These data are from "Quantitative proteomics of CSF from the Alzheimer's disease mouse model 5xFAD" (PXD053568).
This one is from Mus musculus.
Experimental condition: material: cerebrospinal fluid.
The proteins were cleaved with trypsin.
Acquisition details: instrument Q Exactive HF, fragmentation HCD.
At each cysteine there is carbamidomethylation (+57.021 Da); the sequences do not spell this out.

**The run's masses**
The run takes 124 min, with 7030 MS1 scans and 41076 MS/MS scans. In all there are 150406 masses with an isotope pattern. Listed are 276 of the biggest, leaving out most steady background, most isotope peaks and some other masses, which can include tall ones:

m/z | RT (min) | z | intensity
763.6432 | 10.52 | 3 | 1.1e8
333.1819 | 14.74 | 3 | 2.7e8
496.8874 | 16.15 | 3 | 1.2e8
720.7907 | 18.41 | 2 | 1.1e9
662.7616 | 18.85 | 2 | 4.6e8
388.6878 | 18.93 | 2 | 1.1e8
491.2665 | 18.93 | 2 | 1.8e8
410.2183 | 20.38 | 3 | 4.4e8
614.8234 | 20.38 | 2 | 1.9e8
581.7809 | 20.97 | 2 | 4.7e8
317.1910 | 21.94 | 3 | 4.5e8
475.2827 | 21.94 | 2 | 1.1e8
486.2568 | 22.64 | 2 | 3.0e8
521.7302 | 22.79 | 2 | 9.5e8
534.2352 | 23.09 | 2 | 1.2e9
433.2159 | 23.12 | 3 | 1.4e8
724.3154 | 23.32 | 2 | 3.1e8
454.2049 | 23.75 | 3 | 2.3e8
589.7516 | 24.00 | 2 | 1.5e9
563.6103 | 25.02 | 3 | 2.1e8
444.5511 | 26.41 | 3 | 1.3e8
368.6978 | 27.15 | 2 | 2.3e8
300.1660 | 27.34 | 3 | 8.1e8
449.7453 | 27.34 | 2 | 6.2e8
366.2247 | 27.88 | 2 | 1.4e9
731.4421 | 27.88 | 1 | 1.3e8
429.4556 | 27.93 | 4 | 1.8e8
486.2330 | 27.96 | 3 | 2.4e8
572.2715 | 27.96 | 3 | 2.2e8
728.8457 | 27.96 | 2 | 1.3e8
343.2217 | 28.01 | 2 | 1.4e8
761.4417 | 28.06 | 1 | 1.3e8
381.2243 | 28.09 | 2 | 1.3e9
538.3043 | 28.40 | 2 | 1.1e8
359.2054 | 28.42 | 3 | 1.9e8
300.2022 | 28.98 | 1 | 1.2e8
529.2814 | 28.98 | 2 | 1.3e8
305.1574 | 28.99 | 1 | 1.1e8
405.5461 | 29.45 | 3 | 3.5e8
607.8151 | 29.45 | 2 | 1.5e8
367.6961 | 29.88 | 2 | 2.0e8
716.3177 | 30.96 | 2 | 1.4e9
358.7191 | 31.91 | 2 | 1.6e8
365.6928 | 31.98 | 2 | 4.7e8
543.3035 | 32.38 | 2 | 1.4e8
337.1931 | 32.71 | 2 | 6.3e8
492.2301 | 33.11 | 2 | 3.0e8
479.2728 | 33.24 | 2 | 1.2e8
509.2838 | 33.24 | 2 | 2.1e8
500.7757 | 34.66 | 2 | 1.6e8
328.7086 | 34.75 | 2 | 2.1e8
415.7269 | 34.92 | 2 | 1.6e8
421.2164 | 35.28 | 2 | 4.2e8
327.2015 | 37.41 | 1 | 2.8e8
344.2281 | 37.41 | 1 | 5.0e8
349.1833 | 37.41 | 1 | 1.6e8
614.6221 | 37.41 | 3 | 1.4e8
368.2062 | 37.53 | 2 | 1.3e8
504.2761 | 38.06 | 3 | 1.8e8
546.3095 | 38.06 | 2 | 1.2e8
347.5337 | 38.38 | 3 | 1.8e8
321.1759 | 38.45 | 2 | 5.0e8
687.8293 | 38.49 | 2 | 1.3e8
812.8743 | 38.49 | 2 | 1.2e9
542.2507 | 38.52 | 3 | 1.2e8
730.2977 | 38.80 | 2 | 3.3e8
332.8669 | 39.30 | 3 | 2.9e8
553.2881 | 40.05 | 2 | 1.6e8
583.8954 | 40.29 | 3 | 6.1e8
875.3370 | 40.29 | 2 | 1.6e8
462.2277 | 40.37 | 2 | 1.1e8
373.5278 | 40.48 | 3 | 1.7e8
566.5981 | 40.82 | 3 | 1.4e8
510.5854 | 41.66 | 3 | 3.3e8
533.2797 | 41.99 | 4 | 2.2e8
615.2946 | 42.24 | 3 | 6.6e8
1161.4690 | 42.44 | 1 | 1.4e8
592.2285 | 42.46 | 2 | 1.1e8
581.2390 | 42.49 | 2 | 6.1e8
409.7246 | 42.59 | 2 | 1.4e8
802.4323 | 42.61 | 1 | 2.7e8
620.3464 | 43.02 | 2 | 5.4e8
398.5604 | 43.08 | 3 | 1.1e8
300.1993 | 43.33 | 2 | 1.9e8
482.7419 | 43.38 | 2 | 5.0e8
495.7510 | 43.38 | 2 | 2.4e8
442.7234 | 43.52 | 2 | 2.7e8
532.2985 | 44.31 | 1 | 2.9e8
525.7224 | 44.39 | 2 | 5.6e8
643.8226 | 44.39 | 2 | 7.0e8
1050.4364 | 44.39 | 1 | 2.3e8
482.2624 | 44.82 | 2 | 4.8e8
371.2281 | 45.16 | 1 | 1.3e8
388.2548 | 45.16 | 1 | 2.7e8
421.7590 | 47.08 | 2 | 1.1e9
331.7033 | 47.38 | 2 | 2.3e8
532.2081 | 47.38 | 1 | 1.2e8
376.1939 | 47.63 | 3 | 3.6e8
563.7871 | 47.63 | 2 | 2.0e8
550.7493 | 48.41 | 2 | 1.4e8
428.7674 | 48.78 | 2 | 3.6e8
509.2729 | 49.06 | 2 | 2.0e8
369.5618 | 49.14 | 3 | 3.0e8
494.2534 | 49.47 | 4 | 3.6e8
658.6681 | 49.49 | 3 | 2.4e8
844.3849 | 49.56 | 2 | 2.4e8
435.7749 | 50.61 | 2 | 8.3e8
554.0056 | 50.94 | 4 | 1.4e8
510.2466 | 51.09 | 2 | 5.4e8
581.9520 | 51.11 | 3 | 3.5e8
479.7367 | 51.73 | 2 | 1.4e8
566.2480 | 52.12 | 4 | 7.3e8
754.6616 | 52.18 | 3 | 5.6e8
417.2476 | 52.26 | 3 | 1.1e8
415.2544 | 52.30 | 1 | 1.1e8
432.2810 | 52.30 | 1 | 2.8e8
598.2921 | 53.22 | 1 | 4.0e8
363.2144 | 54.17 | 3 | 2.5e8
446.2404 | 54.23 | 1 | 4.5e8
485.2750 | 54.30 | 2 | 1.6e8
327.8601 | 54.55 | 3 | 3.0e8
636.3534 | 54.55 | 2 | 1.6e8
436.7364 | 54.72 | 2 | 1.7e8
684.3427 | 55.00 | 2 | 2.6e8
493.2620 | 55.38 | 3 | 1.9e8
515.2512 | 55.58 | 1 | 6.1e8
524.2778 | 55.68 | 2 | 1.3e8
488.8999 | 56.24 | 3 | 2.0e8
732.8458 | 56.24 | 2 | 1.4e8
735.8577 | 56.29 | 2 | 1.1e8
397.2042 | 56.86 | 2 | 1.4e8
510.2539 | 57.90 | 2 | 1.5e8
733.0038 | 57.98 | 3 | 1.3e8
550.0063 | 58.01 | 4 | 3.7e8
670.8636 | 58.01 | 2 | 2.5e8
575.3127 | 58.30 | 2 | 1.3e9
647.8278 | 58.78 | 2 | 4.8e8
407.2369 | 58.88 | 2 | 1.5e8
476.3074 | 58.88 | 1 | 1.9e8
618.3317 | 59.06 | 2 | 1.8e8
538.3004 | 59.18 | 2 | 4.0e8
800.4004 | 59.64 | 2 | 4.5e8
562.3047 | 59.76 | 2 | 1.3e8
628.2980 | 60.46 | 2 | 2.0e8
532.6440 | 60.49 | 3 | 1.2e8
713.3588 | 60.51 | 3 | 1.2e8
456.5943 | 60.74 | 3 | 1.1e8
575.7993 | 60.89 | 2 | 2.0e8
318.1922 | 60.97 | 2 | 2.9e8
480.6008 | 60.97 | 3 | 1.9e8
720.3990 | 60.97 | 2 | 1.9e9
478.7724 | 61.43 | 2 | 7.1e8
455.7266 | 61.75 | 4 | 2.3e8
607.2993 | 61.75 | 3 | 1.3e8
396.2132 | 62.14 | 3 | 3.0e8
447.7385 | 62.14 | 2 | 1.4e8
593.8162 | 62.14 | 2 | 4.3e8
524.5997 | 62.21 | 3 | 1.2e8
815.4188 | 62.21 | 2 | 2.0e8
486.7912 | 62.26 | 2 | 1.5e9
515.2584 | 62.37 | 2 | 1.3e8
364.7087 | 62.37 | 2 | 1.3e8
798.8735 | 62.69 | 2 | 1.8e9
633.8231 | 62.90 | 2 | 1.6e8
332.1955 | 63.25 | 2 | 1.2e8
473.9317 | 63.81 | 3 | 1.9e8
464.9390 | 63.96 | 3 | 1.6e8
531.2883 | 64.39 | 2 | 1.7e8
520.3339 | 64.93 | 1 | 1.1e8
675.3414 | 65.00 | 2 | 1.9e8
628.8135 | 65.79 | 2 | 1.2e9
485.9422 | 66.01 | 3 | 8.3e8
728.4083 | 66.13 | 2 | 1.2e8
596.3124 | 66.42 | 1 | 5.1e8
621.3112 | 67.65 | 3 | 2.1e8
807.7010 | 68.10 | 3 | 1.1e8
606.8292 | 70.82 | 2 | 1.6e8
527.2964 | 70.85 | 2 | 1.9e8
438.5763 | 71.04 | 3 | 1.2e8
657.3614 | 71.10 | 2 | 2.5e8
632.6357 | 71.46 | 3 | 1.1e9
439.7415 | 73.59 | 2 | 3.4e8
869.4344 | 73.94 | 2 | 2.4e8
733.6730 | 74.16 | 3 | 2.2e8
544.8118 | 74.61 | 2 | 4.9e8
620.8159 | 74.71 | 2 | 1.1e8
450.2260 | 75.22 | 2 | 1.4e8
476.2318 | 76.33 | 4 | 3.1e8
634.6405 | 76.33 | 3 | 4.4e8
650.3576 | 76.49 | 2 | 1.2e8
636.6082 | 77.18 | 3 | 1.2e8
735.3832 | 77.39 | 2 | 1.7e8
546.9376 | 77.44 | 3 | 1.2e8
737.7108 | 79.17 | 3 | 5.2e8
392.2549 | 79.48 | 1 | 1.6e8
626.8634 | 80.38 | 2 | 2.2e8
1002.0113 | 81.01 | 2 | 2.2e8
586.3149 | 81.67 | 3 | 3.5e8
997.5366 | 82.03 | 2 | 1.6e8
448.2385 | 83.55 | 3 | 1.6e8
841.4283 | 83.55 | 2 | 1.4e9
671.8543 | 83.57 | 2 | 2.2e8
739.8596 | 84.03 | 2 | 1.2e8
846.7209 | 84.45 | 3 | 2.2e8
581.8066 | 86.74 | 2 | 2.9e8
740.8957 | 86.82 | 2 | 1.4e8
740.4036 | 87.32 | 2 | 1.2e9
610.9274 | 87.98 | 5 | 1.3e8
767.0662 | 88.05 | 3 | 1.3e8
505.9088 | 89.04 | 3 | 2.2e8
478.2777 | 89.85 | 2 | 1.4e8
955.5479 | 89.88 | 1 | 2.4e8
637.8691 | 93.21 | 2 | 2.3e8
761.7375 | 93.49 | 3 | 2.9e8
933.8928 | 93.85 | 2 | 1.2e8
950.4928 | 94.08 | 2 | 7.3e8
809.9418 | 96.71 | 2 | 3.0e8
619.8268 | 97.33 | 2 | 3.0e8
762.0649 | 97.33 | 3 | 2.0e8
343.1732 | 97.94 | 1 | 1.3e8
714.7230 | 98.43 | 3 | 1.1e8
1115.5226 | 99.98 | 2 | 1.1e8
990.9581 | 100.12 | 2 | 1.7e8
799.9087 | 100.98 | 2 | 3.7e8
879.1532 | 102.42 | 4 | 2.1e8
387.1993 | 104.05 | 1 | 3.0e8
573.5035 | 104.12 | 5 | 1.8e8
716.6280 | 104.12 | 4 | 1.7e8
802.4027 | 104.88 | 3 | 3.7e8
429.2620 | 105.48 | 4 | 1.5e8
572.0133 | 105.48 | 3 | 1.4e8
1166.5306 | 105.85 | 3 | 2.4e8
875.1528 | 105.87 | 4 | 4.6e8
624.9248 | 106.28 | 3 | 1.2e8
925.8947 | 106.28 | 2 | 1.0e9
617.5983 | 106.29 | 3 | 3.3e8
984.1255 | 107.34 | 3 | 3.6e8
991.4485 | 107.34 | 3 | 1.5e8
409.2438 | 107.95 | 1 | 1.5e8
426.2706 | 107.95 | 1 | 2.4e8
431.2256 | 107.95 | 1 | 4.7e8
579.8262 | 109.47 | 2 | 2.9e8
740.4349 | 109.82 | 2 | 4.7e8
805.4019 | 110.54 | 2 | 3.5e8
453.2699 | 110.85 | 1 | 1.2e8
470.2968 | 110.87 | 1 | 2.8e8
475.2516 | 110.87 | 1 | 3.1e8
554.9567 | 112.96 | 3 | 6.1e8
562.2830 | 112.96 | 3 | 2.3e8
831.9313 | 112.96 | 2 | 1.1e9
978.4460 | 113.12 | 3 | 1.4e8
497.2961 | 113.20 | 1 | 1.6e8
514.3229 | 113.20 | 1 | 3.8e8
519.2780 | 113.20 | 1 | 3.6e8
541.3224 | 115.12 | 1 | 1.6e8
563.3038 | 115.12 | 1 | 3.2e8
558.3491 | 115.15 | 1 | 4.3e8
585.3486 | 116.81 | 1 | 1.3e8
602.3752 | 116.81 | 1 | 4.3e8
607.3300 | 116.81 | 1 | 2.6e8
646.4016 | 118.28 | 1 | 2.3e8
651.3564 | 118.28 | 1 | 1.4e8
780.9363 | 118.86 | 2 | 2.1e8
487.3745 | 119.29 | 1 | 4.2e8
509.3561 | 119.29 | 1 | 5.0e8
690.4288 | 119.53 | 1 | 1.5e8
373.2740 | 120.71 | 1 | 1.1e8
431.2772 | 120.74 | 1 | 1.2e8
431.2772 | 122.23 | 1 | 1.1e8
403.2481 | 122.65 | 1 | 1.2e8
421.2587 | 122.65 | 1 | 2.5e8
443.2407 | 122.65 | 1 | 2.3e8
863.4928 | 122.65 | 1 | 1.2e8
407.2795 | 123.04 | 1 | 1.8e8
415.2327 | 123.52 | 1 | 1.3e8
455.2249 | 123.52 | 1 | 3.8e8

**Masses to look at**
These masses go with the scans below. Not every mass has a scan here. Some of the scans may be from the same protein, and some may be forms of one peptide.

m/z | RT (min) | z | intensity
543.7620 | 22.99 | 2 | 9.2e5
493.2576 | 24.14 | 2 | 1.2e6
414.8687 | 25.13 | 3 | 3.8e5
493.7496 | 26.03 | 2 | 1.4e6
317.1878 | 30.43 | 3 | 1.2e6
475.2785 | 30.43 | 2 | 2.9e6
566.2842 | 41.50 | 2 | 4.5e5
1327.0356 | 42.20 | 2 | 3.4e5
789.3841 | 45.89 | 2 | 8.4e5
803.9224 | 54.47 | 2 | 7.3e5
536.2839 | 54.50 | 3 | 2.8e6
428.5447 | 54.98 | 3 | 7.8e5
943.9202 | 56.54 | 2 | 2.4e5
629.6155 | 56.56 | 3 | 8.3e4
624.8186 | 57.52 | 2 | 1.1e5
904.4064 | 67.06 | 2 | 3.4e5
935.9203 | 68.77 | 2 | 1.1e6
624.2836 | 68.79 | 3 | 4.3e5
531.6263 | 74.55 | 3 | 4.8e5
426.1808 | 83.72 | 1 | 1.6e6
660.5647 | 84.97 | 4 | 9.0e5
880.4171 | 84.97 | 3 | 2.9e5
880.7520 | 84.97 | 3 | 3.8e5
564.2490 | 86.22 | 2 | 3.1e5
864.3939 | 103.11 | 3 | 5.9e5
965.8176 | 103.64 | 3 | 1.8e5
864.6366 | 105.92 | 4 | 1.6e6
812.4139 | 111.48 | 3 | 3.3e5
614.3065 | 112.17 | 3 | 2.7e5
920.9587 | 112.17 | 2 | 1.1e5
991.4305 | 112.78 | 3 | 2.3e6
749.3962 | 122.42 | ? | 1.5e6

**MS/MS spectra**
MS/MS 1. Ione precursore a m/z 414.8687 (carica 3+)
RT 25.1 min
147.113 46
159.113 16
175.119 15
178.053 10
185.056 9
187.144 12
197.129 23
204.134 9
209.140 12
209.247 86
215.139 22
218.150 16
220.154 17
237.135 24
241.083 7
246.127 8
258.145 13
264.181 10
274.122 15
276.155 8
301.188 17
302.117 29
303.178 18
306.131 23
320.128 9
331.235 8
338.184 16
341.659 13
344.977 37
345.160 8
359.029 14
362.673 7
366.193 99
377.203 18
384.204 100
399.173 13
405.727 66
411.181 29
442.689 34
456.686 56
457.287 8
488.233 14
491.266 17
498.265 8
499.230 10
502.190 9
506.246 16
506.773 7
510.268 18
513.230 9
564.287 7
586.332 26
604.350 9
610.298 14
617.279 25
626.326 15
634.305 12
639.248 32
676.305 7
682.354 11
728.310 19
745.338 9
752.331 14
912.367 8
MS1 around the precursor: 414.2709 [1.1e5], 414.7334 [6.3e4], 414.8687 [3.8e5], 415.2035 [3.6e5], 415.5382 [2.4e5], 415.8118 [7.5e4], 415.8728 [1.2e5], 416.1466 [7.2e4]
Matched peaks: {"147.11": "y1 +K", "218.15": "y2 +A", "331.24": "y3 +L", "491.27": "y4 +C", "604.35": "y5 +L", "506.77": "y8 2+ +DRH", "338.18": "y8 3+", "564.29": "y9 2+ +D", "502.19": "b4", "639.25": "b5 +H", "320.13": "b5 2+", "752.33": "b6 +L", "912.37": "b7 +C", "456.69": "b7 2+", "513.23": "b8 2+ +L", "498.27": "y8-NH3 2+"}
Shortlist:
  DDDRHLCLAK, probability 0.99

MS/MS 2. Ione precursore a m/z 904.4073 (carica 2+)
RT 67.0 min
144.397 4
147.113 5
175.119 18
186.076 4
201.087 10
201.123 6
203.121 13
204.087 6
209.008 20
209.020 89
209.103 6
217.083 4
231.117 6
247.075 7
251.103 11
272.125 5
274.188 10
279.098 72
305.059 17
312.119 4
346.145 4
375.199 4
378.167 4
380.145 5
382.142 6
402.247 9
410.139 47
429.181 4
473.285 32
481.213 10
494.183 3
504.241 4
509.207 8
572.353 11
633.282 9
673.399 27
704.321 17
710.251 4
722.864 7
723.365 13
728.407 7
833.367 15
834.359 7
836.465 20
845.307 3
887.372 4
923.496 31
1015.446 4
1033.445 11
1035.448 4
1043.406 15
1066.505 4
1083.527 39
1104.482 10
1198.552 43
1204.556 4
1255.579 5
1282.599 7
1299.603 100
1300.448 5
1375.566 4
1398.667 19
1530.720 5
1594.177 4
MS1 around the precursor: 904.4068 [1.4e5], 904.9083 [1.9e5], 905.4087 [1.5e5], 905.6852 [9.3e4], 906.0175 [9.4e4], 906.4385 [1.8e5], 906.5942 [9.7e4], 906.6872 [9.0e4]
Matched peaks: {"175.12": "y1 +R", "274.19": "y2 +V", "402.25": "y3 +Q", "473.29": "y4 +A", "572.35": "y5 +V", "673.40": "y6 +T", "836.47": "y7 +Y", "923.50": "y8 +S", "1083.53": "y9 +C", "1198.55": "y10 +D", "1299.60": "y11 +T", "1398.67": "y12 +V", "279.10": "b2 +YD", "410.14": "b3 +M", "509.21": "b4 +V", "1066.51": "y9-NH3", "251.10": "a2", "382.14": "a3", "481.21": "a4", "201.12": "int(VT)", "203.12": "int(MV-CO)", "217.08": "int(TD)", "231.12": "int(MV)", "247.08": "int(DM)", "346.15": "int(DMV)"}
Shortlist:
  YDMVTDCSYTVAQVR, probability 0.99

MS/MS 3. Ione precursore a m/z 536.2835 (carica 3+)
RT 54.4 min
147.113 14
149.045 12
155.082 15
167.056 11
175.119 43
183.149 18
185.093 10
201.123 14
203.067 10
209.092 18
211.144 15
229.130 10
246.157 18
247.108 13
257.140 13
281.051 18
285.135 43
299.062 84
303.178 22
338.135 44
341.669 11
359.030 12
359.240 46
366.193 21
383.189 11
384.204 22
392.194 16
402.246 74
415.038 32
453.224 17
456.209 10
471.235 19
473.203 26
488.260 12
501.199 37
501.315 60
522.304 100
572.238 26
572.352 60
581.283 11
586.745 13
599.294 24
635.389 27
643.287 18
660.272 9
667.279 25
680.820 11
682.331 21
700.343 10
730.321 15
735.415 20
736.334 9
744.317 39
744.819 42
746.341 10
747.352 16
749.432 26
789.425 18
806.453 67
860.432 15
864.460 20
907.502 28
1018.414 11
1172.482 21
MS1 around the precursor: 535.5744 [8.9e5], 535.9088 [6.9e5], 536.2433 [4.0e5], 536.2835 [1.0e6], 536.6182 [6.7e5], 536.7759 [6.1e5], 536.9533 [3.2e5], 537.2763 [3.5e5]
Matched peaks: {"175.12": "y1 +R", "246.16": "y2 +A", "359.24": "y3 +I", "522.30": "y4 +Y", "635.39": "y5 +L", "749.43": "y6 +N", "806.45": "y7 +G", "907.50": "y8 +T", "285.14": "b2 +HF", "384.20": "b3 +V", "471.24": "b4 +S", "599.29": "b5 +Q", "700.34": "b6 +T", "229.13": "y2-NH3", "789.43": "y7-NH3", "366.19": "b3-H2O", "453.22": "b4-H2O", "581.28": "b5-H2O", "682.33": "b6-H2O", "341.67": "b6-H2O 2+", "392.19": "b7-H2O 2+", "257.14": "a2"}
Shortlist:
  HFVSQTTGNLYIAR, probability 0.99

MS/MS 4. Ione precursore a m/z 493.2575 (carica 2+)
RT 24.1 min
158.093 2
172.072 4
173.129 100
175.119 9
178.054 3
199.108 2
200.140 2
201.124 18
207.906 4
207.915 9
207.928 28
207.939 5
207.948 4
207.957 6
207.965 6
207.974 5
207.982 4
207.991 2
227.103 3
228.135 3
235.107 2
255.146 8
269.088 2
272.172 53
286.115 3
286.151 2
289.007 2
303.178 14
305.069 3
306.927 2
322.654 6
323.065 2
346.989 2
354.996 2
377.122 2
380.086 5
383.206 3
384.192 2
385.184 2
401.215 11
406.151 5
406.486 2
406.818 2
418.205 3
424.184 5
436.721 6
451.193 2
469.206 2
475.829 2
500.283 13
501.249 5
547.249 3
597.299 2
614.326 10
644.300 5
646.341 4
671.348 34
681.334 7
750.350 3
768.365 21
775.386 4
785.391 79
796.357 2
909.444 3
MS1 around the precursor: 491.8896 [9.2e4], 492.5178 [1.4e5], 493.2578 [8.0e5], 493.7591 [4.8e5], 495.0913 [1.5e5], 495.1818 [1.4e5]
Matched peaks: {"175.12": "y1 +R", "272.17": "y2 +P", "401.22": "y3 +E", "500.28": "y4 +V", "614.33": "y5 +N", "671.35": "y6 +G", "785.39": "y7 +N", "201.12": "b2 +SL", "158.09": "y1-NH3", "255.15": "y2-NH3", "383.21": "y3-H2O", "384.19": "y3-NH3", "597.30": "y5-NH3", "768.37": "y7-NH3", "469.21": "b5-NH3", "173.13": "a2", "172.07": "int(NG)", "199.11": "int(EP-CO)", "200.14": "int(LN-CO)", "227.10": "int(EP)", "228.14": "int(LN)", "286.12": "int(NGN)", "385.18": "int(NGNV)"}
Shortlist:
  SLNGNVEPR, probability 0.99

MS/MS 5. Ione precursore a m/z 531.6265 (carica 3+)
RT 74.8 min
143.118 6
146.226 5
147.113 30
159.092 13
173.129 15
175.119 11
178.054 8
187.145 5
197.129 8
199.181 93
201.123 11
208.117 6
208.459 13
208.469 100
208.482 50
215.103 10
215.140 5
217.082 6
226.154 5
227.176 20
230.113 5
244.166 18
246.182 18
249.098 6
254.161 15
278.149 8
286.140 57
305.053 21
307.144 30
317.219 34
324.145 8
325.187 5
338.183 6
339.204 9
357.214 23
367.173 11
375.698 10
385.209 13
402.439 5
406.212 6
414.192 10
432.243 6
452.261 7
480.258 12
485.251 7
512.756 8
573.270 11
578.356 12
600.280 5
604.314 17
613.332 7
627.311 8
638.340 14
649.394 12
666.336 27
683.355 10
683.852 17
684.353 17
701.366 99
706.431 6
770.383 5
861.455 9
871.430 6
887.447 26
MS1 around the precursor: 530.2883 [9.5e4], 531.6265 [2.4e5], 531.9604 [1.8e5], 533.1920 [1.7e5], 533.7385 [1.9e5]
Matched peaks: {"147.11": "y1 +K", "307.14": "y2 +C", "406.21": "y3 +V", "604.31": "y5 +PT", "701.37": "y6 +P", "887.45": "y7 +W", "512.76": "y8 2+ +H", "627.31": "y10 2+ +TQ", "683.85": "y11 2+ +L", "227.18": "b2 +LI", "706.43": "b6", "683.36": "y6-H2O", "199.18": "a2", "367.17": "int(TQH)", "480.26": "int(LTQH)", "159.09": "W immonium", "684.35": "y11 2+ 13C"}
Shortlist:
  LILTQHWPPTVCK, probability 0.99

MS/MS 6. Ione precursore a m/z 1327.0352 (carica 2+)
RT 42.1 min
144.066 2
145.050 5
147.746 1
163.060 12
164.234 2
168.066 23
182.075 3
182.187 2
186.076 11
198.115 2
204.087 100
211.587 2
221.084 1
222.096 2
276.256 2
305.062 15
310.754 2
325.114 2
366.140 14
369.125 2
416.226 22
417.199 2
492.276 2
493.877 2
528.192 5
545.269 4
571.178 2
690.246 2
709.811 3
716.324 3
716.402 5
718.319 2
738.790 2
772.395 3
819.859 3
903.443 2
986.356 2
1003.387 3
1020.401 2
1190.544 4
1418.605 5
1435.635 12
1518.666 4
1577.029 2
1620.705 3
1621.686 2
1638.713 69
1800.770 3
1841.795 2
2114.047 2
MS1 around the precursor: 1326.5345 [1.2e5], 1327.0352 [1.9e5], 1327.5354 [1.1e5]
Matched peaks: {"416.23": "y4", "545.27": "y5 +E", "772.40": "y7 +NL", "903.44": "y8 +M", "1190.54": "y11 +GTE", "1020.40": "b9", "1003.39": "b9-NH3", "144.07": "ox HexNAc fragment", "168.07": "ox HexNAc-2H2O", "186.08": "ox HexNAc-H2O", "204.09": "ox HexNAc", "366.14": "ox HexHexNAc", "528.19": "ox Hex2HexNAc", "718.32": "Y0 2+", "819.86": "Y1 2+", "1435.64": "Y0", "1638.71": "Y1", "1841.80": "Y2"}
Shortlist:
  MN[+1216.4229]GTEMNLEPGSR with an M+1 precursor, probability 0.90

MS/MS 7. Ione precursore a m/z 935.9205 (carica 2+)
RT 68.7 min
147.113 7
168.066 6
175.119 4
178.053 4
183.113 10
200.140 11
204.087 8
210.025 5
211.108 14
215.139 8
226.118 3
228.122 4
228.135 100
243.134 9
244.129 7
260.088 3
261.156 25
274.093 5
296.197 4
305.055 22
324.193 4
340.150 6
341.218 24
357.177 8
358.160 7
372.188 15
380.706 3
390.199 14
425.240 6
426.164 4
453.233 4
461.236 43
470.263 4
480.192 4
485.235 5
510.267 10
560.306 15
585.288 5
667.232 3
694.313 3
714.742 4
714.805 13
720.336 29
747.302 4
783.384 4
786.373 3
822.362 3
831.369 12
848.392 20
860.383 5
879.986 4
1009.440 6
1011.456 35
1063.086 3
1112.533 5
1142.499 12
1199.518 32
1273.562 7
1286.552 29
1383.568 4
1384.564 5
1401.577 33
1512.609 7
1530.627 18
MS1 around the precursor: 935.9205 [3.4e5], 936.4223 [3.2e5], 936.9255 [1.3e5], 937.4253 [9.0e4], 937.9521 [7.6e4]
Matched peaks: {"147.11": "y1 +K", "261.16": "y2 +N", "390.20": "y3 +E", "461.24": "y4 +A", "560.31": "y5 +V", "720.34": "y6 +C", "848.39": "y7 +Q", "1011.46": "y8 +Y", "1142.50": "y9 +M", "1199.52": "y10 +G", "1286.55": "y11 +S", "1401.58": "y12 +D", "1530.63": "y13 +E", "822.36": "y14 2+ +L", "228.14": "b2 +LN", "341.22": "b3 +L", "470.26": "b4 +E", "585.29": "b5 +D", "860.38": "b8 +SGM", "244.13": "y2-NH3", "372.19": "y3-H2O", "831.37": "y7-NH3", "1383.57": "y12-H2O", "1384.56": "y12-NH3", "1512.61": "y13-H2O", "211.11": "b2-NH3", "324.19": "b3-NH3", "453.23": "b4-NH3", "200.14": "a2", "215.14": "int(LE-CO)", "243.13": "int(LE)", "260.09": "int(DSG)", "340.15": "int(LED-H2O)", "357.18": "int(NLE)", "358.16": "int(LED)", "480.19": "int(GMYQ)"}
Shortlist:
  LNLEDSGMYQCVAENK, probability 0.99

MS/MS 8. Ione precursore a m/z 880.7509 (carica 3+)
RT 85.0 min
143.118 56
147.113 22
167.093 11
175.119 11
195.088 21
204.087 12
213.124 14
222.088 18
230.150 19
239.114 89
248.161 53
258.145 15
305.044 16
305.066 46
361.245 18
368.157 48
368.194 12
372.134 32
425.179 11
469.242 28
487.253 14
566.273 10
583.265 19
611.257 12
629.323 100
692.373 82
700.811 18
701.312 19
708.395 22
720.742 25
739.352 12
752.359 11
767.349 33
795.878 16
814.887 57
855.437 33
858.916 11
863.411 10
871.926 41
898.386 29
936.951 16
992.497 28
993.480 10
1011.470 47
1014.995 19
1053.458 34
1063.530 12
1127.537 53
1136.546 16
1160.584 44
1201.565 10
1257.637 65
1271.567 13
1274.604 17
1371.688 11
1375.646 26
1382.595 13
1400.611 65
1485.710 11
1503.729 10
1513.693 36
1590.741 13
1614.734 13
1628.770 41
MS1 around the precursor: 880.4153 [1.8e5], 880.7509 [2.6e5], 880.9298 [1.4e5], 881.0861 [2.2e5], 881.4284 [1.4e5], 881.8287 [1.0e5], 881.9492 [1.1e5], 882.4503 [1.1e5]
Matched peaks: {"175.12": "y1 +R", "692.37": "y6", "855.44": "y7 +Y", "992.50": "y8 +H", "1063.53": "y9 +A", "1160.58": "y10 +P", "1257.64": "y11 +P", "629.32": "y11 2+", "1371.69": "y12 +N", "1628.77": "y14 +PC", "814.89": "y14 2+", "936.95": "y16 2+ +ML", "1015.00": "y18 2+ +GV", "1136.55": "y20 2+ +GW", "239.11": "b2 +TH", "368.16": "b3 +E", "425.18": "b4 +G", "611.26": "b5 +W", "767.35": "b7 +GV", "898.39": "b8 +M", "1011.47": "b9 +L", "1382.60": "b12 +PCN", "1513.69": "y13-H2O", "1127.54": "y20-H2O 2+", "204.09": "b4-H2O 2+", "583.27": "a5", "739.35": "a7", "258.15": "int(GLS)", "372.13": "int(PCN)", "566.27": "int(PPAHY)"}
Shortlist:
  THEGWGVMLPCNPPAHYPGLSYR with an M+1 precursor, probability 0.99

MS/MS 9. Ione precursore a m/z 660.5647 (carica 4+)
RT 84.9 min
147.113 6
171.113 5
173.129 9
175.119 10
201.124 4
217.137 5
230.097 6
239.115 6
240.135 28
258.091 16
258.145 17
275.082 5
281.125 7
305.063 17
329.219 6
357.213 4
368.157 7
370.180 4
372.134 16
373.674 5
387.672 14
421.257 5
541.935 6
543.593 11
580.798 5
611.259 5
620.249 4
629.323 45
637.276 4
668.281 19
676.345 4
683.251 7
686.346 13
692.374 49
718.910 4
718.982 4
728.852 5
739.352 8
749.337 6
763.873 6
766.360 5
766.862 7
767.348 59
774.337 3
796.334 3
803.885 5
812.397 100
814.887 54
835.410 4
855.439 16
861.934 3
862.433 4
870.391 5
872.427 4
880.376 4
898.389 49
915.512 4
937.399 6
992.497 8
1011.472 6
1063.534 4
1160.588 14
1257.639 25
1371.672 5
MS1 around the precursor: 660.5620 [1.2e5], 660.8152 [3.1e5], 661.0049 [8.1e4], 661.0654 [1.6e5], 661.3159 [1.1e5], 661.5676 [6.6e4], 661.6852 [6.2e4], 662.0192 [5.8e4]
Matched peaks: {"175.12": "y1 +R", "692.37": "y6", "855.44": "y7 +Y", "992.50": "y8 +H", "1063.53": "y9 +A", "1160.59": "y10 +P", "580.80": "y10 2+", "1257.64": "y11 +P", "629.32": "y11 2+", "1371.67": "y12 +N", "686.35": "y12 2+", "766.36": "y13 2+ +C", "814.89": "y14 2+ +P", "543.59": "y14 3+", "239.12": "b2 +TH", "368.16": "b3 +E", "611.26": "b5 +GW", "668.28": "b6 +G", "767.35": "b7 +V", "898.39": "b8 +M", "1011.47": "b9 +L", "749.34": "b7-H2O", "880.38": "b8-H2O", "739.35": "a7", "870.39": "a8", "171.11": "int(GL)", "173.13": "int(LS-CO)", "201.12": "int(LS)", "230.10": "int(PC-CO)", "240.14": "int(GLS-H2O)", "258.09": "int(PC)", "258.15": "int(GLS)", "275.08": "int(CN)", "372.13": "int(PCN)", "637.28": "int(PCNPPA)", "766.86": "y13 2+ 13C"}
Shortlist:
  THEGWGVMLPCNPPAHYPGLSYR, probability 0.99

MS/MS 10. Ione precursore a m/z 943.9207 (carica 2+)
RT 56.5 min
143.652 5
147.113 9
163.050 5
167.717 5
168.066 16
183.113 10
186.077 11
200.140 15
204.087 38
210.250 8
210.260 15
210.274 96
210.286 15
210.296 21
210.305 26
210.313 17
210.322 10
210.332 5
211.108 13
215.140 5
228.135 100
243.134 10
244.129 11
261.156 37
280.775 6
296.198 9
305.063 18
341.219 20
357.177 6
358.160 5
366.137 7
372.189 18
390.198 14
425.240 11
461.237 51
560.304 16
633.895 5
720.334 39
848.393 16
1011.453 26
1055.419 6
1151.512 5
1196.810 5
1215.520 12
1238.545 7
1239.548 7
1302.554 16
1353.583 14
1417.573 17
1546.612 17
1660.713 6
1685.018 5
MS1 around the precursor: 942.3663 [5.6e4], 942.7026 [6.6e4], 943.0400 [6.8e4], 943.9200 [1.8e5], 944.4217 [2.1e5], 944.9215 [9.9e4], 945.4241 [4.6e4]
Compared with scan 7, the neutral mass is about 16.00 Da heavier. Recurring here: scan 7's y1, y2, y3, y4, y5, y6, y7 and y8. Shifted by that mass: scan 7's y10 to 1215.52, y11 to 1302.55, y12 to 1417.57, y13 to 1546.61.
Matched peaks: {"147.11": "y1 +K", "261.16": "y2 +N", "390.20": "y3 +E", "461.24": "y4 +A", "560.30": "y5 +V", "720.33": "y6 +C", "848.39": "y7 +Q", "1011.45": "y8 +Y", "1215.52": "y10 +GM[+15.9949]", "1302.55": "y11 +S", "1417.57": "y12 +D", "1546.61": "y13 +E", "228.14": "b2 +LN", "341.22": "b3 +L", "244.13": "y2-NH3", "372.19": "y3-H2O", "1151.51": "y10-CH4SO", "1238.55": "y11-CH4SO", "1353.58": "y12-CH4SO", "211.11": "b2-NH3", "200.14": "a2", "215.14": "int(LE-CO)", "243.13": "int(LE)", "357.18": "int(NLE)", "358.16": "int(LED)", "1239.55": "y11-CH4SO 13C"}
Shortlist:
  LNLEDSGM[+15.9949]YQCVAENK, probability 0.99

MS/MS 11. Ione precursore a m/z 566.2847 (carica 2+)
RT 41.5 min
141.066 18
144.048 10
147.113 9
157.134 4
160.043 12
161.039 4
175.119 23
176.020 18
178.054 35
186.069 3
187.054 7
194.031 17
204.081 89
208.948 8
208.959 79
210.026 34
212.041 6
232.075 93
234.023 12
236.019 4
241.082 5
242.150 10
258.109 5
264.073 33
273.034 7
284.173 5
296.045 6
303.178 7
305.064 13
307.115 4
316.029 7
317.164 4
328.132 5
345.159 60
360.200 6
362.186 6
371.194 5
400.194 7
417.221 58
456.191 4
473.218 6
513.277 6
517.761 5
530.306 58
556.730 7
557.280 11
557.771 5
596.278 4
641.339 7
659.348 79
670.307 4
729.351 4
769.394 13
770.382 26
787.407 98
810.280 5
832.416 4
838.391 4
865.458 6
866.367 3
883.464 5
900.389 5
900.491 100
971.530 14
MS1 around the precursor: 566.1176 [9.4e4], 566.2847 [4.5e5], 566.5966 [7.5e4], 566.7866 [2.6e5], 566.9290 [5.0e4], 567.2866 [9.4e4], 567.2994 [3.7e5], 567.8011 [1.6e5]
Matched peaks: {"175.12": "y1 +R", "303.18": "y2 +Q", "360.20": "y3 +G", "417.22": "y4 +G", "530.31": "y5 +L", "659.35": "y6 +E", "787.41": "y7 +Q", "900.49": "y8 +L", "971.53": "y9 +A", "232.08": "b2 +CA", "345.16": "b3 +L", "473.22": "b4 +Q", "400.19": "y4-NH3", "513.28": "y5-NH3", "641.34": "y6-H2O", "769.39": "y7-H2O", "770.38": "y7-NH3", "883.46": "y8-NH3", "456.19": "b4-NH3", "204.08": "a2", "317.16": "a3", "557.28": "parent-H2O 2+", "557.77": "parent-NH3 2+", "242.15": "int(LQ)", "258.11": "int(QE)", "371.19": "int(LQE)"}
Shortlist:
  CALQELGGQR, probability 0.99

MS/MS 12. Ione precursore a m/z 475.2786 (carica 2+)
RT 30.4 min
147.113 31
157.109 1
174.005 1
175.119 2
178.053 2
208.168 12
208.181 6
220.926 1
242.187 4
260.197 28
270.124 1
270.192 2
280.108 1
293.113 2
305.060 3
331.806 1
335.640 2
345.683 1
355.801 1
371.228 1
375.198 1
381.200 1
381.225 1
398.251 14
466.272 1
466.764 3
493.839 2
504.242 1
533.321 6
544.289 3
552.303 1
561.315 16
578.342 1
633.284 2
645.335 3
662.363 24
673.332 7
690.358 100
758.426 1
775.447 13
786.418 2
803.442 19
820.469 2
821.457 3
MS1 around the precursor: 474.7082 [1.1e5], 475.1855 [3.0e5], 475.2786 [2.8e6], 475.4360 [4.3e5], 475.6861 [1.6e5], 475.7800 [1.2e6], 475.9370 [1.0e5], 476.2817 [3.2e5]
Matched peaks: {"147.11": "y1 +K", "260.20": "y2 +I", "552.30": "y4 +YE", "270.19": "b2 +RI", "398.25": "b3 +Q", "561.32": "b4 +Y", "690.36": "b5 +E", "345.68": "b5 2+", "803.44": "b6 +I", "242.19": "y2-H2O", "371.23": "y3-H2O", "381.23": "b3-NH3", "544.29": "b4-NH3", "673.33": "b5-NH3", "786.42": "b6-NH3", "533.32": "a4", "662.36": "a5", "775.45": "a6", "466.27": "parent-H2O 2+", "466.76": "parent-NH3 2+", "293.11": "int(YE)"}
Shortlist:
  RIQYEIK, probability 0.99

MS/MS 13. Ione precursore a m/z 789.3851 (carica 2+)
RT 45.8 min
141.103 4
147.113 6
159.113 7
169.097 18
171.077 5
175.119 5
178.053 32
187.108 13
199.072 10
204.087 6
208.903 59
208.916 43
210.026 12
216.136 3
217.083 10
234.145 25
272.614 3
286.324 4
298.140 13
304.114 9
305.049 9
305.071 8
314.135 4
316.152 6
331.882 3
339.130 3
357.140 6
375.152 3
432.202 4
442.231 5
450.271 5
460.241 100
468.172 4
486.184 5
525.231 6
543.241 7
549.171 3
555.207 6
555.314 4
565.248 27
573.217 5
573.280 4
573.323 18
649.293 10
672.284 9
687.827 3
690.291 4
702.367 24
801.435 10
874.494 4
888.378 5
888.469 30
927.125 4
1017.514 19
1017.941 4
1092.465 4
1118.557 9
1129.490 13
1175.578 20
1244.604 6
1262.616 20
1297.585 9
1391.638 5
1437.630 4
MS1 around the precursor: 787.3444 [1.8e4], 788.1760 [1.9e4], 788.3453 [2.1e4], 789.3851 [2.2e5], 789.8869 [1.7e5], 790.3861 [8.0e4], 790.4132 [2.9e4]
Matched peaks: {"147.11": "y1 +K", "234.15": "y2 +S", "460.24": "y4 +PE", "573.32": "y5 +L", "702.37": "y6 +E", "801.44": "y7 +V", "888.47": "y8 +S", "1017.51": "y9 +E", "1118.56": "y10 +T", "1175.58": "y11 +G", "1262.62": "y12 +S", "187.11": "b2 +VS", "316.15": "b3 +E", "690.29": "b7", "216.14": "y2-H2O", "442.23": "y4-H2O", "555.31": "y5-H2O", "1244.60": "y12-H2O", "169.10": "b2-H2O", "298.14": "b3-H2O", "543.24": "b6-H2O", "672.28": "b7-H2O", "159.11": "a2", "199.07": "int(SE-H2O)", "217.08": "int(SE)", "304.11": "int(SES)", "314.14": "int(PES)", "375.15": "int(ESGT)"}
Shortlist:
  VSESGTESVELPESK, probability 0.99

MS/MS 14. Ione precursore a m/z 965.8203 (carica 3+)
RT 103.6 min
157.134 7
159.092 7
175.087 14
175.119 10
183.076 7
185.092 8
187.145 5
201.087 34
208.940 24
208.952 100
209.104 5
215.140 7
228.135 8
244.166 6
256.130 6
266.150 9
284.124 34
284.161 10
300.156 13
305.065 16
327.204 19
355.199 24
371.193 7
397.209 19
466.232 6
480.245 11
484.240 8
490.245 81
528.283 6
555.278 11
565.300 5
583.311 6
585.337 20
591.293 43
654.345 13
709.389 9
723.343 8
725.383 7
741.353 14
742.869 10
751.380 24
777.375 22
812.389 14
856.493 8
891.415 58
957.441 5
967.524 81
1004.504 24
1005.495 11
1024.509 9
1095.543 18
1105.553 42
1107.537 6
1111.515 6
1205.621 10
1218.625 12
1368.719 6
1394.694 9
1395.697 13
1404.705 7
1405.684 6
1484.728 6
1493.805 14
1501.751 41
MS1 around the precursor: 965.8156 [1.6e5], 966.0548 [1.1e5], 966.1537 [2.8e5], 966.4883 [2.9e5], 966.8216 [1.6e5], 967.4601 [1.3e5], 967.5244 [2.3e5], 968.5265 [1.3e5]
Matched peaks: {"175.12": "y1 +R", "490.25": "y4 +PMS", "591.29": "y5 +T", "777.38": "y6 +W", "891.42": "y7 +N", "1004.50": "y8 +I", "1105.55": "y9 +T", "1218.63": "y10 +L", "1404.71": "y12 +GE", "1501.75": "y13 +P", "751.38": "y13 2+", "201.09": "b2 +EA", "300.16": "b3 +V", "397.21": "b4 +P", "484.24": "b5 +S", "583.31": "b6 +V", "654.35": "b7 +A", "1394.69": "b17", "1484.73": "y13-NH3", "742.87": "y13-NH3 2+", "183.08": "b2-H2O", "466.23": "b5-H2O", "565.30": "b6-H2O", "185.09": "int(PS)", "187.15": "int(LT-CO)", "215.14": "int(LT)", "228.14": "int(IN)", "256.13": "int(APS)", "266.15": "int(VPS-H2O)", "284.12": "int(PGE)", "284.16": "int(VPS)", "355.20": "int(AVPS)", "159.09": "W immonium", "1395.70": "b17 13C"}
Shortlist:
  EAVPSVAPSGLSGGGGAPGELTINWTPMSR, probability 0.99

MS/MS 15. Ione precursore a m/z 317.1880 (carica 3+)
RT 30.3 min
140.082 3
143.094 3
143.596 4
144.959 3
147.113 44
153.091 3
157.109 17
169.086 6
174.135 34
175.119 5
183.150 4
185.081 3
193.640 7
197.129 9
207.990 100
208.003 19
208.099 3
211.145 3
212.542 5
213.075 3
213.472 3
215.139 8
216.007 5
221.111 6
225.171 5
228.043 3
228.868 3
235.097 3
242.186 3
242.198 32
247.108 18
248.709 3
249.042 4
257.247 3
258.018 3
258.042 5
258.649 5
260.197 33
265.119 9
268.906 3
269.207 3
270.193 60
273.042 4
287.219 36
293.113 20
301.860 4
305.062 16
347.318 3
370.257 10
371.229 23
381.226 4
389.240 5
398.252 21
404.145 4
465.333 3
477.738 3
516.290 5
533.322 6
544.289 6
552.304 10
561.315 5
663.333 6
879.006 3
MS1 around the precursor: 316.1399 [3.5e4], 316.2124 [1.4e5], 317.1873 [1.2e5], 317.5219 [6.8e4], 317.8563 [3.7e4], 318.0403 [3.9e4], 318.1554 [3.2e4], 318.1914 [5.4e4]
The same neutral mass as scan 12, at another charge and at about the same time. The peaks in common include that scan's b2, b3, b4, y1, y2 and y4.
Matched peaks: {"147.11": "y1 +K", "260.20": "y2 +I", "389.24": "y3 +E", "552.30": "y4 +Y", "270.19": "b2 +RI", "398.25": "b3 +Q", "561.32": "b4 +Y", "242.19": "y2-H2O", "371.23": "y3-H2O", "663.33": "y5-NH3", "381.23": "b3-NH3", "544.29": "b4-NH3", "242.20": "a2", "370.26": "a3", "533.32": "a4"}
Shortlist:
  RIQYEIK, probability 0.99

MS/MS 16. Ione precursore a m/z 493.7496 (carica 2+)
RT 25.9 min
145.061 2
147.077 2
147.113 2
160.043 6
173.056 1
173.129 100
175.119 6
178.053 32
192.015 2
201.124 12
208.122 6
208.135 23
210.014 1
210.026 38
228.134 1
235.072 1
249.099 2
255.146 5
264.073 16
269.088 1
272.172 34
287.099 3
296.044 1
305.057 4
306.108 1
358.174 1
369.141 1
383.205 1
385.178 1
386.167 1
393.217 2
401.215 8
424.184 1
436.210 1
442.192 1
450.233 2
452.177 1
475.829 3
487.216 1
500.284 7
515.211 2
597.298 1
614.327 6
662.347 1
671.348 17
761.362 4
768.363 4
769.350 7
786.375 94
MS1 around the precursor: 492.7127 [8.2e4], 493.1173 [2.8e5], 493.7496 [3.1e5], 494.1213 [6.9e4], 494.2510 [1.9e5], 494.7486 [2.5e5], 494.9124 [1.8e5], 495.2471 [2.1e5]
Compared with scan 4, the neutral mass is about 0.98 Da heavier. Recurring here: scan 4's b2, y1, y2, y3, y4, y5 and y6. Moved by the same mass: scan 4's y7 to 786.38.
Matched peaks: {"175.12": "y1 +R", "272.17": "y2 +P", "401.22": "y3 +E", "500.28": "y4 +V", "614.33": "y5 +N", "671.35": "y6 +G", "786.38": "y7 +N[+0.9840]", "450.23": "y8 2+ +L", "201.12": "b2 +SL", "487.22": "b5 +N[+0.9840]GN", "255.15": "y2-NH3", "383.21": "y3-H2O", "597.30": "y5-NH3", "768.36": "y7-H2O", "769.35": "y7-NH3", "385.18": "y7-NH3 2+", "173.13": "a2", "145.06": "int(N[+0.9840]G-CO)", "173.06": "int(N[+0.9840]G)", "287.10": "int(N[+0.9840]GN)", "386.17": "int(N[+0.9840]GNV)"}
Shortlist:
  SLN[+0.9840]GNVEPR, probability 0.99

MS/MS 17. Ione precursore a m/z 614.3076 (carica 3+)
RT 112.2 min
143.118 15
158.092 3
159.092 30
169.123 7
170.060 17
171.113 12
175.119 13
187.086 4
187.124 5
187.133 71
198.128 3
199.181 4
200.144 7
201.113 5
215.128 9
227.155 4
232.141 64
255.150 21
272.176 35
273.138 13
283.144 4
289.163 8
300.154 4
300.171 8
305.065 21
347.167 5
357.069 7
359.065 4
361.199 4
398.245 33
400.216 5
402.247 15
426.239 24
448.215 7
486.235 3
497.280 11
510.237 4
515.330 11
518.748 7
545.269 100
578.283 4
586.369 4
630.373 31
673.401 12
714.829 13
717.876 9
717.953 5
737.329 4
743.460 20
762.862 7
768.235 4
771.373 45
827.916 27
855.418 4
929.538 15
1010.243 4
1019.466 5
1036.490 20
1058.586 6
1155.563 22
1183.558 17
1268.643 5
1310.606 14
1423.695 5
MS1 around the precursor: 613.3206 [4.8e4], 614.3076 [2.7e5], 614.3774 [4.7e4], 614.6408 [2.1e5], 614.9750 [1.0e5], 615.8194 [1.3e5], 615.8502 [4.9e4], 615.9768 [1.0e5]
Matched peaks: {"175.12": "y1 +R", "232.14": "y2 +G", "347.17": "y3 +D", "448.22": "y4 +T", "545.27": "y5 +P", "273.14": "y5 2+", "714.83": "y12 2+", "771.37": "y13 2+ +L", "827.92": "y14 2+ +L", "300.17": "b2 +WL", "1036.49": "b8", "1183.56": "b9 +F", "158.09": "y1-NH3", "762.86": "y13-NH3 2+", "1019.47": "b8-NH3", "272.18": "a2", "1155.56": "a9", "159.09": "W immonium"}
Shortlist:
  WLLNEFPNFIPTDGR + a sodium ion in place of a proton (+21.982 Da) (site open), probability 0.90

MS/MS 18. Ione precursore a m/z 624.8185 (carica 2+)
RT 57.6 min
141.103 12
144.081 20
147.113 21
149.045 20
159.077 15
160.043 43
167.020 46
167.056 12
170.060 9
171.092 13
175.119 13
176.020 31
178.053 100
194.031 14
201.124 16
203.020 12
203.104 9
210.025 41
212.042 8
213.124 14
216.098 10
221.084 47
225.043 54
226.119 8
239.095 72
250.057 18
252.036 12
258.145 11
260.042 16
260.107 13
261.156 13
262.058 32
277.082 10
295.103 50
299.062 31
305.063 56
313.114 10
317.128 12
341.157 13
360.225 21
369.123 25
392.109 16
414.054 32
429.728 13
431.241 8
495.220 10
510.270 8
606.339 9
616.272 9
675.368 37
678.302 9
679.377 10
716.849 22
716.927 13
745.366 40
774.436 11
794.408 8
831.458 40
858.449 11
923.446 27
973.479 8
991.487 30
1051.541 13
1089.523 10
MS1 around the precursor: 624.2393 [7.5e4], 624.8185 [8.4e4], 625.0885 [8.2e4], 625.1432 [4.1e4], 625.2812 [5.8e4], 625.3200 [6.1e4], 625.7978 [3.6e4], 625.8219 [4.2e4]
Matched peaks: {"147.11": "y1 +K", "261.16": "y3 +GG", "360.23": "y4 +V", "675.37": "y7 +SLD", "774.44": "y8 +V", "831.46": "y9 +G", "991.49": "y10 +C", "159.08": "b2 +SA", "258.15": "b3 +V", "973.48": "y10-H2O"}
Shortlist:
  SAVCGVSLDVGGK, probability 0.90

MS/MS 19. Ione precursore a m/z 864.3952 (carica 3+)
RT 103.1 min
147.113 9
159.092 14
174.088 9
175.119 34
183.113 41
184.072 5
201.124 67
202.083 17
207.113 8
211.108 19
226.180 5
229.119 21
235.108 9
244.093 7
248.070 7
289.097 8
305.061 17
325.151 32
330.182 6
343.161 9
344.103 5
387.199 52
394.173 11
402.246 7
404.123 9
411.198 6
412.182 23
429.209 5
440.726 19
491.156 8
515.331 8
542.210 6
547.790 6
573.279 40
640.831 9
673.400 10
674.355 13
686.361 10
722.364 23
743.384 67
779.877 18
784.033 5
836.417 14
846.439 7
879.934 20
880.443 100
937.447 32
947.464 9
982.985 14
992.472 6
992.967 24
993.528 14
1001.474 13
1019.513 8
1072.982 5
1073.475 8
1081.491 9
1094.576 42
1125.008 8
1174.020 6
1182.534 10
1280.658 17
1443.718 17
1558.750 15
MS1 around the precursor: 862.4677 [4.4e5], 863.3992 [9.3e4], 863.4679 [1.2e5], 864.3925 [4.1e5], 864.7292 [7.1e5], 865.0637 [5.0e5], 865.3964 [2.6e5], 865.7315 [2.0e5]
Matched peaks: {"175.12": "y1 +R", "387.20": "y3 +PD", "573.28": "y4 +W", "686.36": "y5 +L", "743.38": "y6 +G", "880.44": "y7 +H", "440.73": "y7 2+", "993.53": "y8 +I", "1094.58": "y9 +T", "547.79": "y9 2+", "1280.66": "y10 +W", "640.83": "y10 2+", "1443.72": "y11 +Y", "722.36": "y11 2+", "1558.75": "y12 +D", "779.88": "y12 2+", "836.42": "y13 2+ +L", "879.93": "y14 2+ +S", "937.45": "y15 2+ +D", "1001.47": "y16 2+ +Q", "1081.49": "y17 2+ +C", "1125.01": "y18 2+ +S", "229.12": "b2 +EV", "343.16": "b3 +N", "992.47": "y16-H2O 2+", "992.97": "y16-NH3 2+", "1072.98": "y17-NH3 2+", "211.11": "b2-H2O", "325.15": "b3-H2O", "412.18": "b4-H2O", "201.12": "a2", "174.09": "int(NS-CO)", "184.07": "int(NS-H2O)", "202.08": "int(NS)", "244.09": "int(QD)", "248.07": "int(SC)", "289.10": "int(CQ)", "404.12": "int(CQD)", "491.16": "int(SCQD)", "159.09": "W immonium", "1073.48": "y17-NH3 2+ 13C"}
Shortlist:
  EVNSCQDSLDYWTIHGLWPDR, probability 0.99

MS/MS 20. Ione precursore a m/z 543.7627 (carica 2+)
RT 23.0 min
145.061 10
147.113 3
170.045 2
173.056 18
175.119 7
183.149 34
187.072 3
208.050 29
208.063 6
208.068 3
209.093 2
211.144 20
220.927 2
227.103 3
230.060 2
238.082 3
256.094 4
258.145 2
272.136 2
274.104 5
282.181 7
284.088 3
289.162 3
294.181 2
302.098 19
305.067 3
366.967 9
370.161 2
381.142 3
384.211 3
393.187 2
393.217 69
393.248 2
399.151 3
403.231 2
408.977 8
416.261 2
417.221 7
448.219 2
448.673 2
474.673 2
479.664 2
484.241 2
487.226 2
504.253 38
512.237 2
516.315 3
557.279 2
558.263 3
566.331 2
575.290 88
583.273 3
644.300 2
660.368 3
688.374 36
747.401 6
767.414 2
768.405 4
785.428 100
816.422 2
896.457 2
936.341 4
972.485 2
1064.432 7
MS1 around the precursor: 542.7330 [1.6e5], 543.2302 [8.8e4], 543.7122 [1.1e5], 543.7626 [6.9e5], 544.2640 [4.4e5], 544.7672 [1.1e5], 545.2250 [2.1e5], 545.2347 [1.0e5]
Matched peaks: {"175.12": "y1 +R", "289.16": "y2 +N", "417.22": "y3 +Q", "504.25": "y4 +S", "575.29": "y5 +A", "688.37": "y6 +L", "785.43": "y7 +P", "393.22": "y7 2+", "173.06": "b2 +N[+0.9840]G", "302.10": "b3 +E", "399.15": "b4 +P", "512.24": "b5 +L", "583.27": "b6 +A", "272.14": "y2-NH3", "487.23": "y4-NH3", "557.28": "y5-H2O", "558.26": "y5-NH3", "767.41": "y7-H2O", "768.41": "y7-NH3", "384.21": "y7-H2O 2+", "896.46": "y8-H2O", "284.09": "b3-H2O", "381.14": "b4-H2O", "145.06": "a2", "274.10": "a3", "484.24": "a5", "183.15": "int(PL-CO)", "187.07": "int(GE)", "209.09": "int(EP-H2O)", "211.14": "int(PL)", "227.10": "int(EP)", "282.18": "int(PLA)"}
Shortlist:
  N[+0.9840]GEPLASQNR, probability 0.98

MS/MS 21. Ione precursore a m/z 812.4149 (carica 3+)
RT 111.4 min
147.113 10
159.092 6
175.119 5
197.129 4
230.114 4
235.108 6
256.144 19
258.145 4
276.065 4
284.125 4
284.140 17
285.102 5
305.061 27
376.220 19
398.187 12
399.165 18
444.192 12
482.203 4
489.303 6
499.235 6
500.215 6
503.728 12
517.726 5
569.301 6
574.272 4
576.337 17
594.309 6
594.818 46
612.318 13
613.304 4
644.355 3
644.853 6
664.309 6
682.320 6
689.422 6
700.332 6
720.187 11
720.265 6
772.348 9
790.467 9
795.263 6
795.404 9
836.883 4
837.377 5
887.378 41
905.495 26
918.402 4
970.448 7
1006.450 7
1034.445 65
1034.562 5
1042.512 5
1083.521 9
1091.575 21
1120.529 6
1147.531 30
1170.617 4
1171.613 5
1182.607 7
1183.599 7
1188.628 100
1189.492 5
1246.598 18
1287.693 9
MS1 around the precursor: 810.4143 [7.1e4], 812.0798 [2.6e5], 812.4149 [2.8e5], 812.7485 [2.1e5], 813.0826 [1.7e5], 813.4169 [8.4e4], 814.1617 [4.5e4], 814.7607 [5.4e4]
Matched peaks: {"147.11": "y1 +K", "376.22": "y3 +TQ", "489.30": "y4 +I", "576.34": "y5 +S", "689.42": "y6 +L", "790.47": "y7 +T", "905.50": "y8 +D", "1091.58": "y9 +W", "1188.63": "y10 +P", "594.82": "y10 2+", "1287.69": "y11 +V", "644.36": "y11 2+", "285.10": "b2 +M[+15.9949]H", "398.19": "b3 +I", "499.24": "b4 +T", "612.32": "b5 +L", "772.35": "b6 +C", "887.38": "b7 +D", "444.19": "b7 2+", "1034.45": "b8 +F", "517.73": "b8 2+", "1147.53": "b9 +I", "574.27": "b9 2+", "1246.60": "b10 +V", "258.15": "y2-NH3", "1170.62": "y10-H2O", "594.31": "b5-H2O", "970.45": "b8-CH4SO", "1182.61": "b10-CH4SO", "1006.45": "a8", "197.13": "int(VP)", "230.11": "int(TQ)", "256.14": "int(PW-CO)", "276.07": "int(CD)", "284.14": "int(PW)", "399.17": "int(PWD)", "500.22": "int(PWDT)", "700.33": "int(PWDTLS)", "159.09": "W immonium", "644.85": "y11 2+ 13C", "1171.61": "y10-H2O 13C"}
Shortlist:
  M[+15.9949]HITLCDFIVPWDTLSITQK with an M+1 precursor, probability 0.98

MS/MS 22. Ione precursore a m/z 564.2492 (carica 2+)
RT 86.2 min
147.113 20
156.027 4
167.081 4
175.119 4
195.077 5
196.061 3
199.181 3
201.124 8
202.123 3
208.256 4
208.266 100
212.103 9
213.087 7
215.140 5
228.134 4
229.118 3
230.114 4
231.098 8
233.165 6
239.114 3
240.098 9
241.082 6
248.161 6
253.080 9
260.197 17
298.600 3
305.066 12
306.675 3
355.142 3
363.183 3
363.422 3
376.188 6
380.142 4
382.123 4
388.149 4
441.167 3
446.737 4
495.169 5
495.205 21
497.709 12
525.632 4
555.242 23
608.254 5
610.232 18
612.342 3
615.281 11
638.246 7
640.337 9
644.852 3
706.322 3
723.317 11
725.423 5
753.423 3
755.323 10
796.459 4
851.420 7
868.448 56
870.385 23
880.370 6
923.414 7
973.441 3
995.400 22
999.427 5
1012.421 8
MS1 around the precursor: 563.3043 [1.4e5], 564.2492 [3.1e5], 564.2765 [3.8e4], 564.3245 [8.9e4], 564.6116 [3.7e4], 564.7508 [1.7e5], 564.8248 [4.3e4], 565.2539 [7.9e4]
Matched peaks: {"253.08": "y2 +D[+21.9819]P", "382.12": "y3 +E", "495.21": "y4 +I", "610.23": "y5 +D", "723.32": "y6 +L", "870.39": "y7 +F", "999.43": "y8 +E", "1012.42": "b8", "240.10": "b2-H2O", "241.08": "b2-NH3", "388.15": "b3-NH3", "615.28": "b5-H2O", "995.40": "b8-NH3", "230.11": "a2", "555.24": "parent-H2O 2+", "376.19": "int(FLD)", "380.14": "int(IED[+21.9819])", "495.17": "int(DIED[+21.9819])"}
Shortlist:
  QEFLDIEDP with a sodium ion in place of a proton (+21.982 Da); the site is not settled, probability 0.90

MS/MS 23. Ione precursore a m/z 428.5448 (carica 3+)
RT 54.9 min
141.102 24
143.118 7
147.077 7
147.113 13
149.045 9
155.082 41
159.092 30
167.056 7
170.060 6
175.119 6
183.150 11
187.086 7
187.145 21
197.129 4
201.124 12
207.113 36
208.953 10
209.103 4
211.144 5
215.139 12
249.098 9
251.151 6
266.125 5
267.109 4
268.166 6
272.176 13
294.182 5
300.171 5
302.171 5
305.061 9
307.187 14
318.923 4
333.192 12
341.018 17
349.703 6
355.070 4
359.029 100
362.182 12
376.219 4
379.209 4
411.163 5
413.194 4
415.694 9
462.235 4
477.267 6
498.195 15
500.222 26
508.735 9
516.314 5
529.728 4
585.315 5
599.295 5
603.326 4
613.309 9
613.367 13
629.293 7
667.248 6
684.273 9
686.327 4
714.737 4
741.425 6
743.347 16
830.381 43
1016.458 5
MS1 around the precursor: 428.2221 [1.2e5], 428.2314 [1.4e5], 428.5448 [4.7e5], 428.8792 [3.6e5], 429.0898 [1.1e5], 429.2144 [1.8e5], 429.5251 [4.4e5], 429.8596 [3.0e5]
Matched peaks: {"147.11": "y1 +K", "333.19": "y2 +W", "462.24": "y3 +E", "599.30": "y4 +H", "686.33": "y5 +S", "743.35": "y6 +G", "830.38": "y7 +S", "415.69": "y7 2+", "1016.46": "y8 +W", "508.74": "y8 2+", "155.08": "b2 +GP", "268.17": "b3 +L", "500.22": "y8-NH3 2+", "411.16": "int(GSHE)", "159.09": "W immonium"}
Shortlist:
  GPLWSGSHEWK, probability 0.99

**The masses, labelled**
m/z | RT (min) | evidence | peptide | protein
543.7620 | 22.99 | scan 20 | N[+0.9840]GEPLASQNR | Cntn2
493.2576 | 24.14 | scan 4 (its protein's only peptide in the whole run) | SLNGNVEPR | Enpp2 (rests on one peptide)
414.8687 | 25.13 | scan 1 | DDDRHLCLAK | Olfml3
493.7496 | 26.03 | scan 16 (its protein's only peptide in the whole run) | SLN[+0.9840]GNVEPR | Enpp2 (rests on one peptide)
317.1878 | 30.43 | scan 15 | RIQYEIK | Timp2
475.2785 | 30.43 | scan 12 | RIQYEIK | Timp2
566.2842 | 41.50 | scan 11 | CALQELGGQR | Cd83
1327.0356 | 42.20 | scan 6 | MN[+1216.4229]GTEMNLEPGSR with an M+1 precursor | Cntn2
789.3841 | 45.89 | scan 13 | VSESGTESVELPESK | Cd83
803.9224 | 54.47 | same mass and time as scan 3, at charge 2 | HFVSQTTGNLYIAR | Cntn2
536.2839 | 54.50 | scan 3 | HFVSQTTGNLYIAR | Cntn2
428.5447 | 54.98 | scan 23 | GPLWSGSHEWK | Rnaset2b
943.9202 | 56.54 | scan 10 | LNLEDSGM[+15.9949]YQCVAENK | Cntn2
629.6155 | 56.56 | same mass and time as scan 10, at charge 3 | LNLEDSGM[+15.9949]YQCVAENK | Cntn2
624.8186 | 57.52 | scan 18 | SAVCGVSLDVGGK | Timp2
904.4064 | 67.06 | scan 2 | YDMVTDCSYTVAQVR | Olfml3
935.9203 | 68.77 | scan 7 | LNLEDSGMYQCVAENK | Cntn2
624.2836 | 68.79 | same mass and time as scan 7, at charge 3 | LNLEDSGMYQCVAENK | Cntn2
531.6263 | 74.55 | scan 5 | LILTQHWPPTVCK | Rnaset2b
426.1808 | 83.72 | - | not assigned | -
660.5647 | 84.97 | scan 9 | THEGWGVMLPCNPPAHYPGLSYR | Cntn2
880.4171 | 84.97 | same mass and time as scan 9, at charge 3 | THEGWGVMLPCNPPAHYPGLSYR | Cntn2
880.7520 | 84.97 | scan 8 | THEGWGVMLPCNPPAHYPGLSYR with an M+1 precursor | Cntn2
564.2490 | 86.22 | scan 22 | QEFLDIEDP, carrying a sodium ion in place of a proton (+21.982 Da) at an undetermined site | Timp2
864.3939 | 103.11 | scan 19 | EVNSCQDSLDYWTIHGLWPDR | Rnaset2b
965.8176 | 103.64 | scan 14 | EAVPSVAPSGLSGGGGAPGELTINWTPMSR | Cntn2
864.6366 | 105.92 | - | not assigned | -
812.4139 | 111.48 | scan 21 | M[+15.9949]HITLCDFIVPWDTLSITQK with an M+1 precursor | Timp2
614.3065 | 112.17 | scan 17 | WLLNEFPNFIPTDGR and a sodium ion in place of a proton (+21.982 Da), position not fixed by the fragments | Cntn2
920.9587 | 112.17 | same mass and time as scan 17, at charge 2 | WLLNEFPNFIPTDGR, carrying a sodium ion in place of a proton (+21.982 Da) at an undetermined site | Cntn2
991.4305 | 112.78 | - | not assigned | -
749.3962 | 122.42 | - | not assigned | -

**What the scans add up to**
- Scans 1 and 2: 2 peptides of Olfactomedin-like protein 3 (Olfml3, Q8BK62). These scans cover residues 129-143 and 291-300 of its 406 residues.
- Scans 3, 6, 7, 8, 9, 10, 14, 17 and 20: 7 peptides of Contactin-2 (Cntn2, Q61330). These scans cover residues 77-89, 147-198, 365-374, 387-402 and 709-738 of its 1040 residues.
- Scans 5, 19 and 23: 3 peptides of Ribonuclease T2-B (Rnaset2b, C0HKG6). These scans cover residues 30-40 and 42-75 of its 259 residues.
- Scans 11 and 13: 2 peptides of CD83 antigen (Cd83, O88324). These scans cover residues 54-68 and 98-107 of its 196 residues.
- Scans 12, 15, 18, 21 and 22: 4 peptides of Metalloproteinase inhibitor 2 (Timp2, P25785). These scans cover residues 68-74, 95-107, 122-141 and 212-220 of its 220 residues.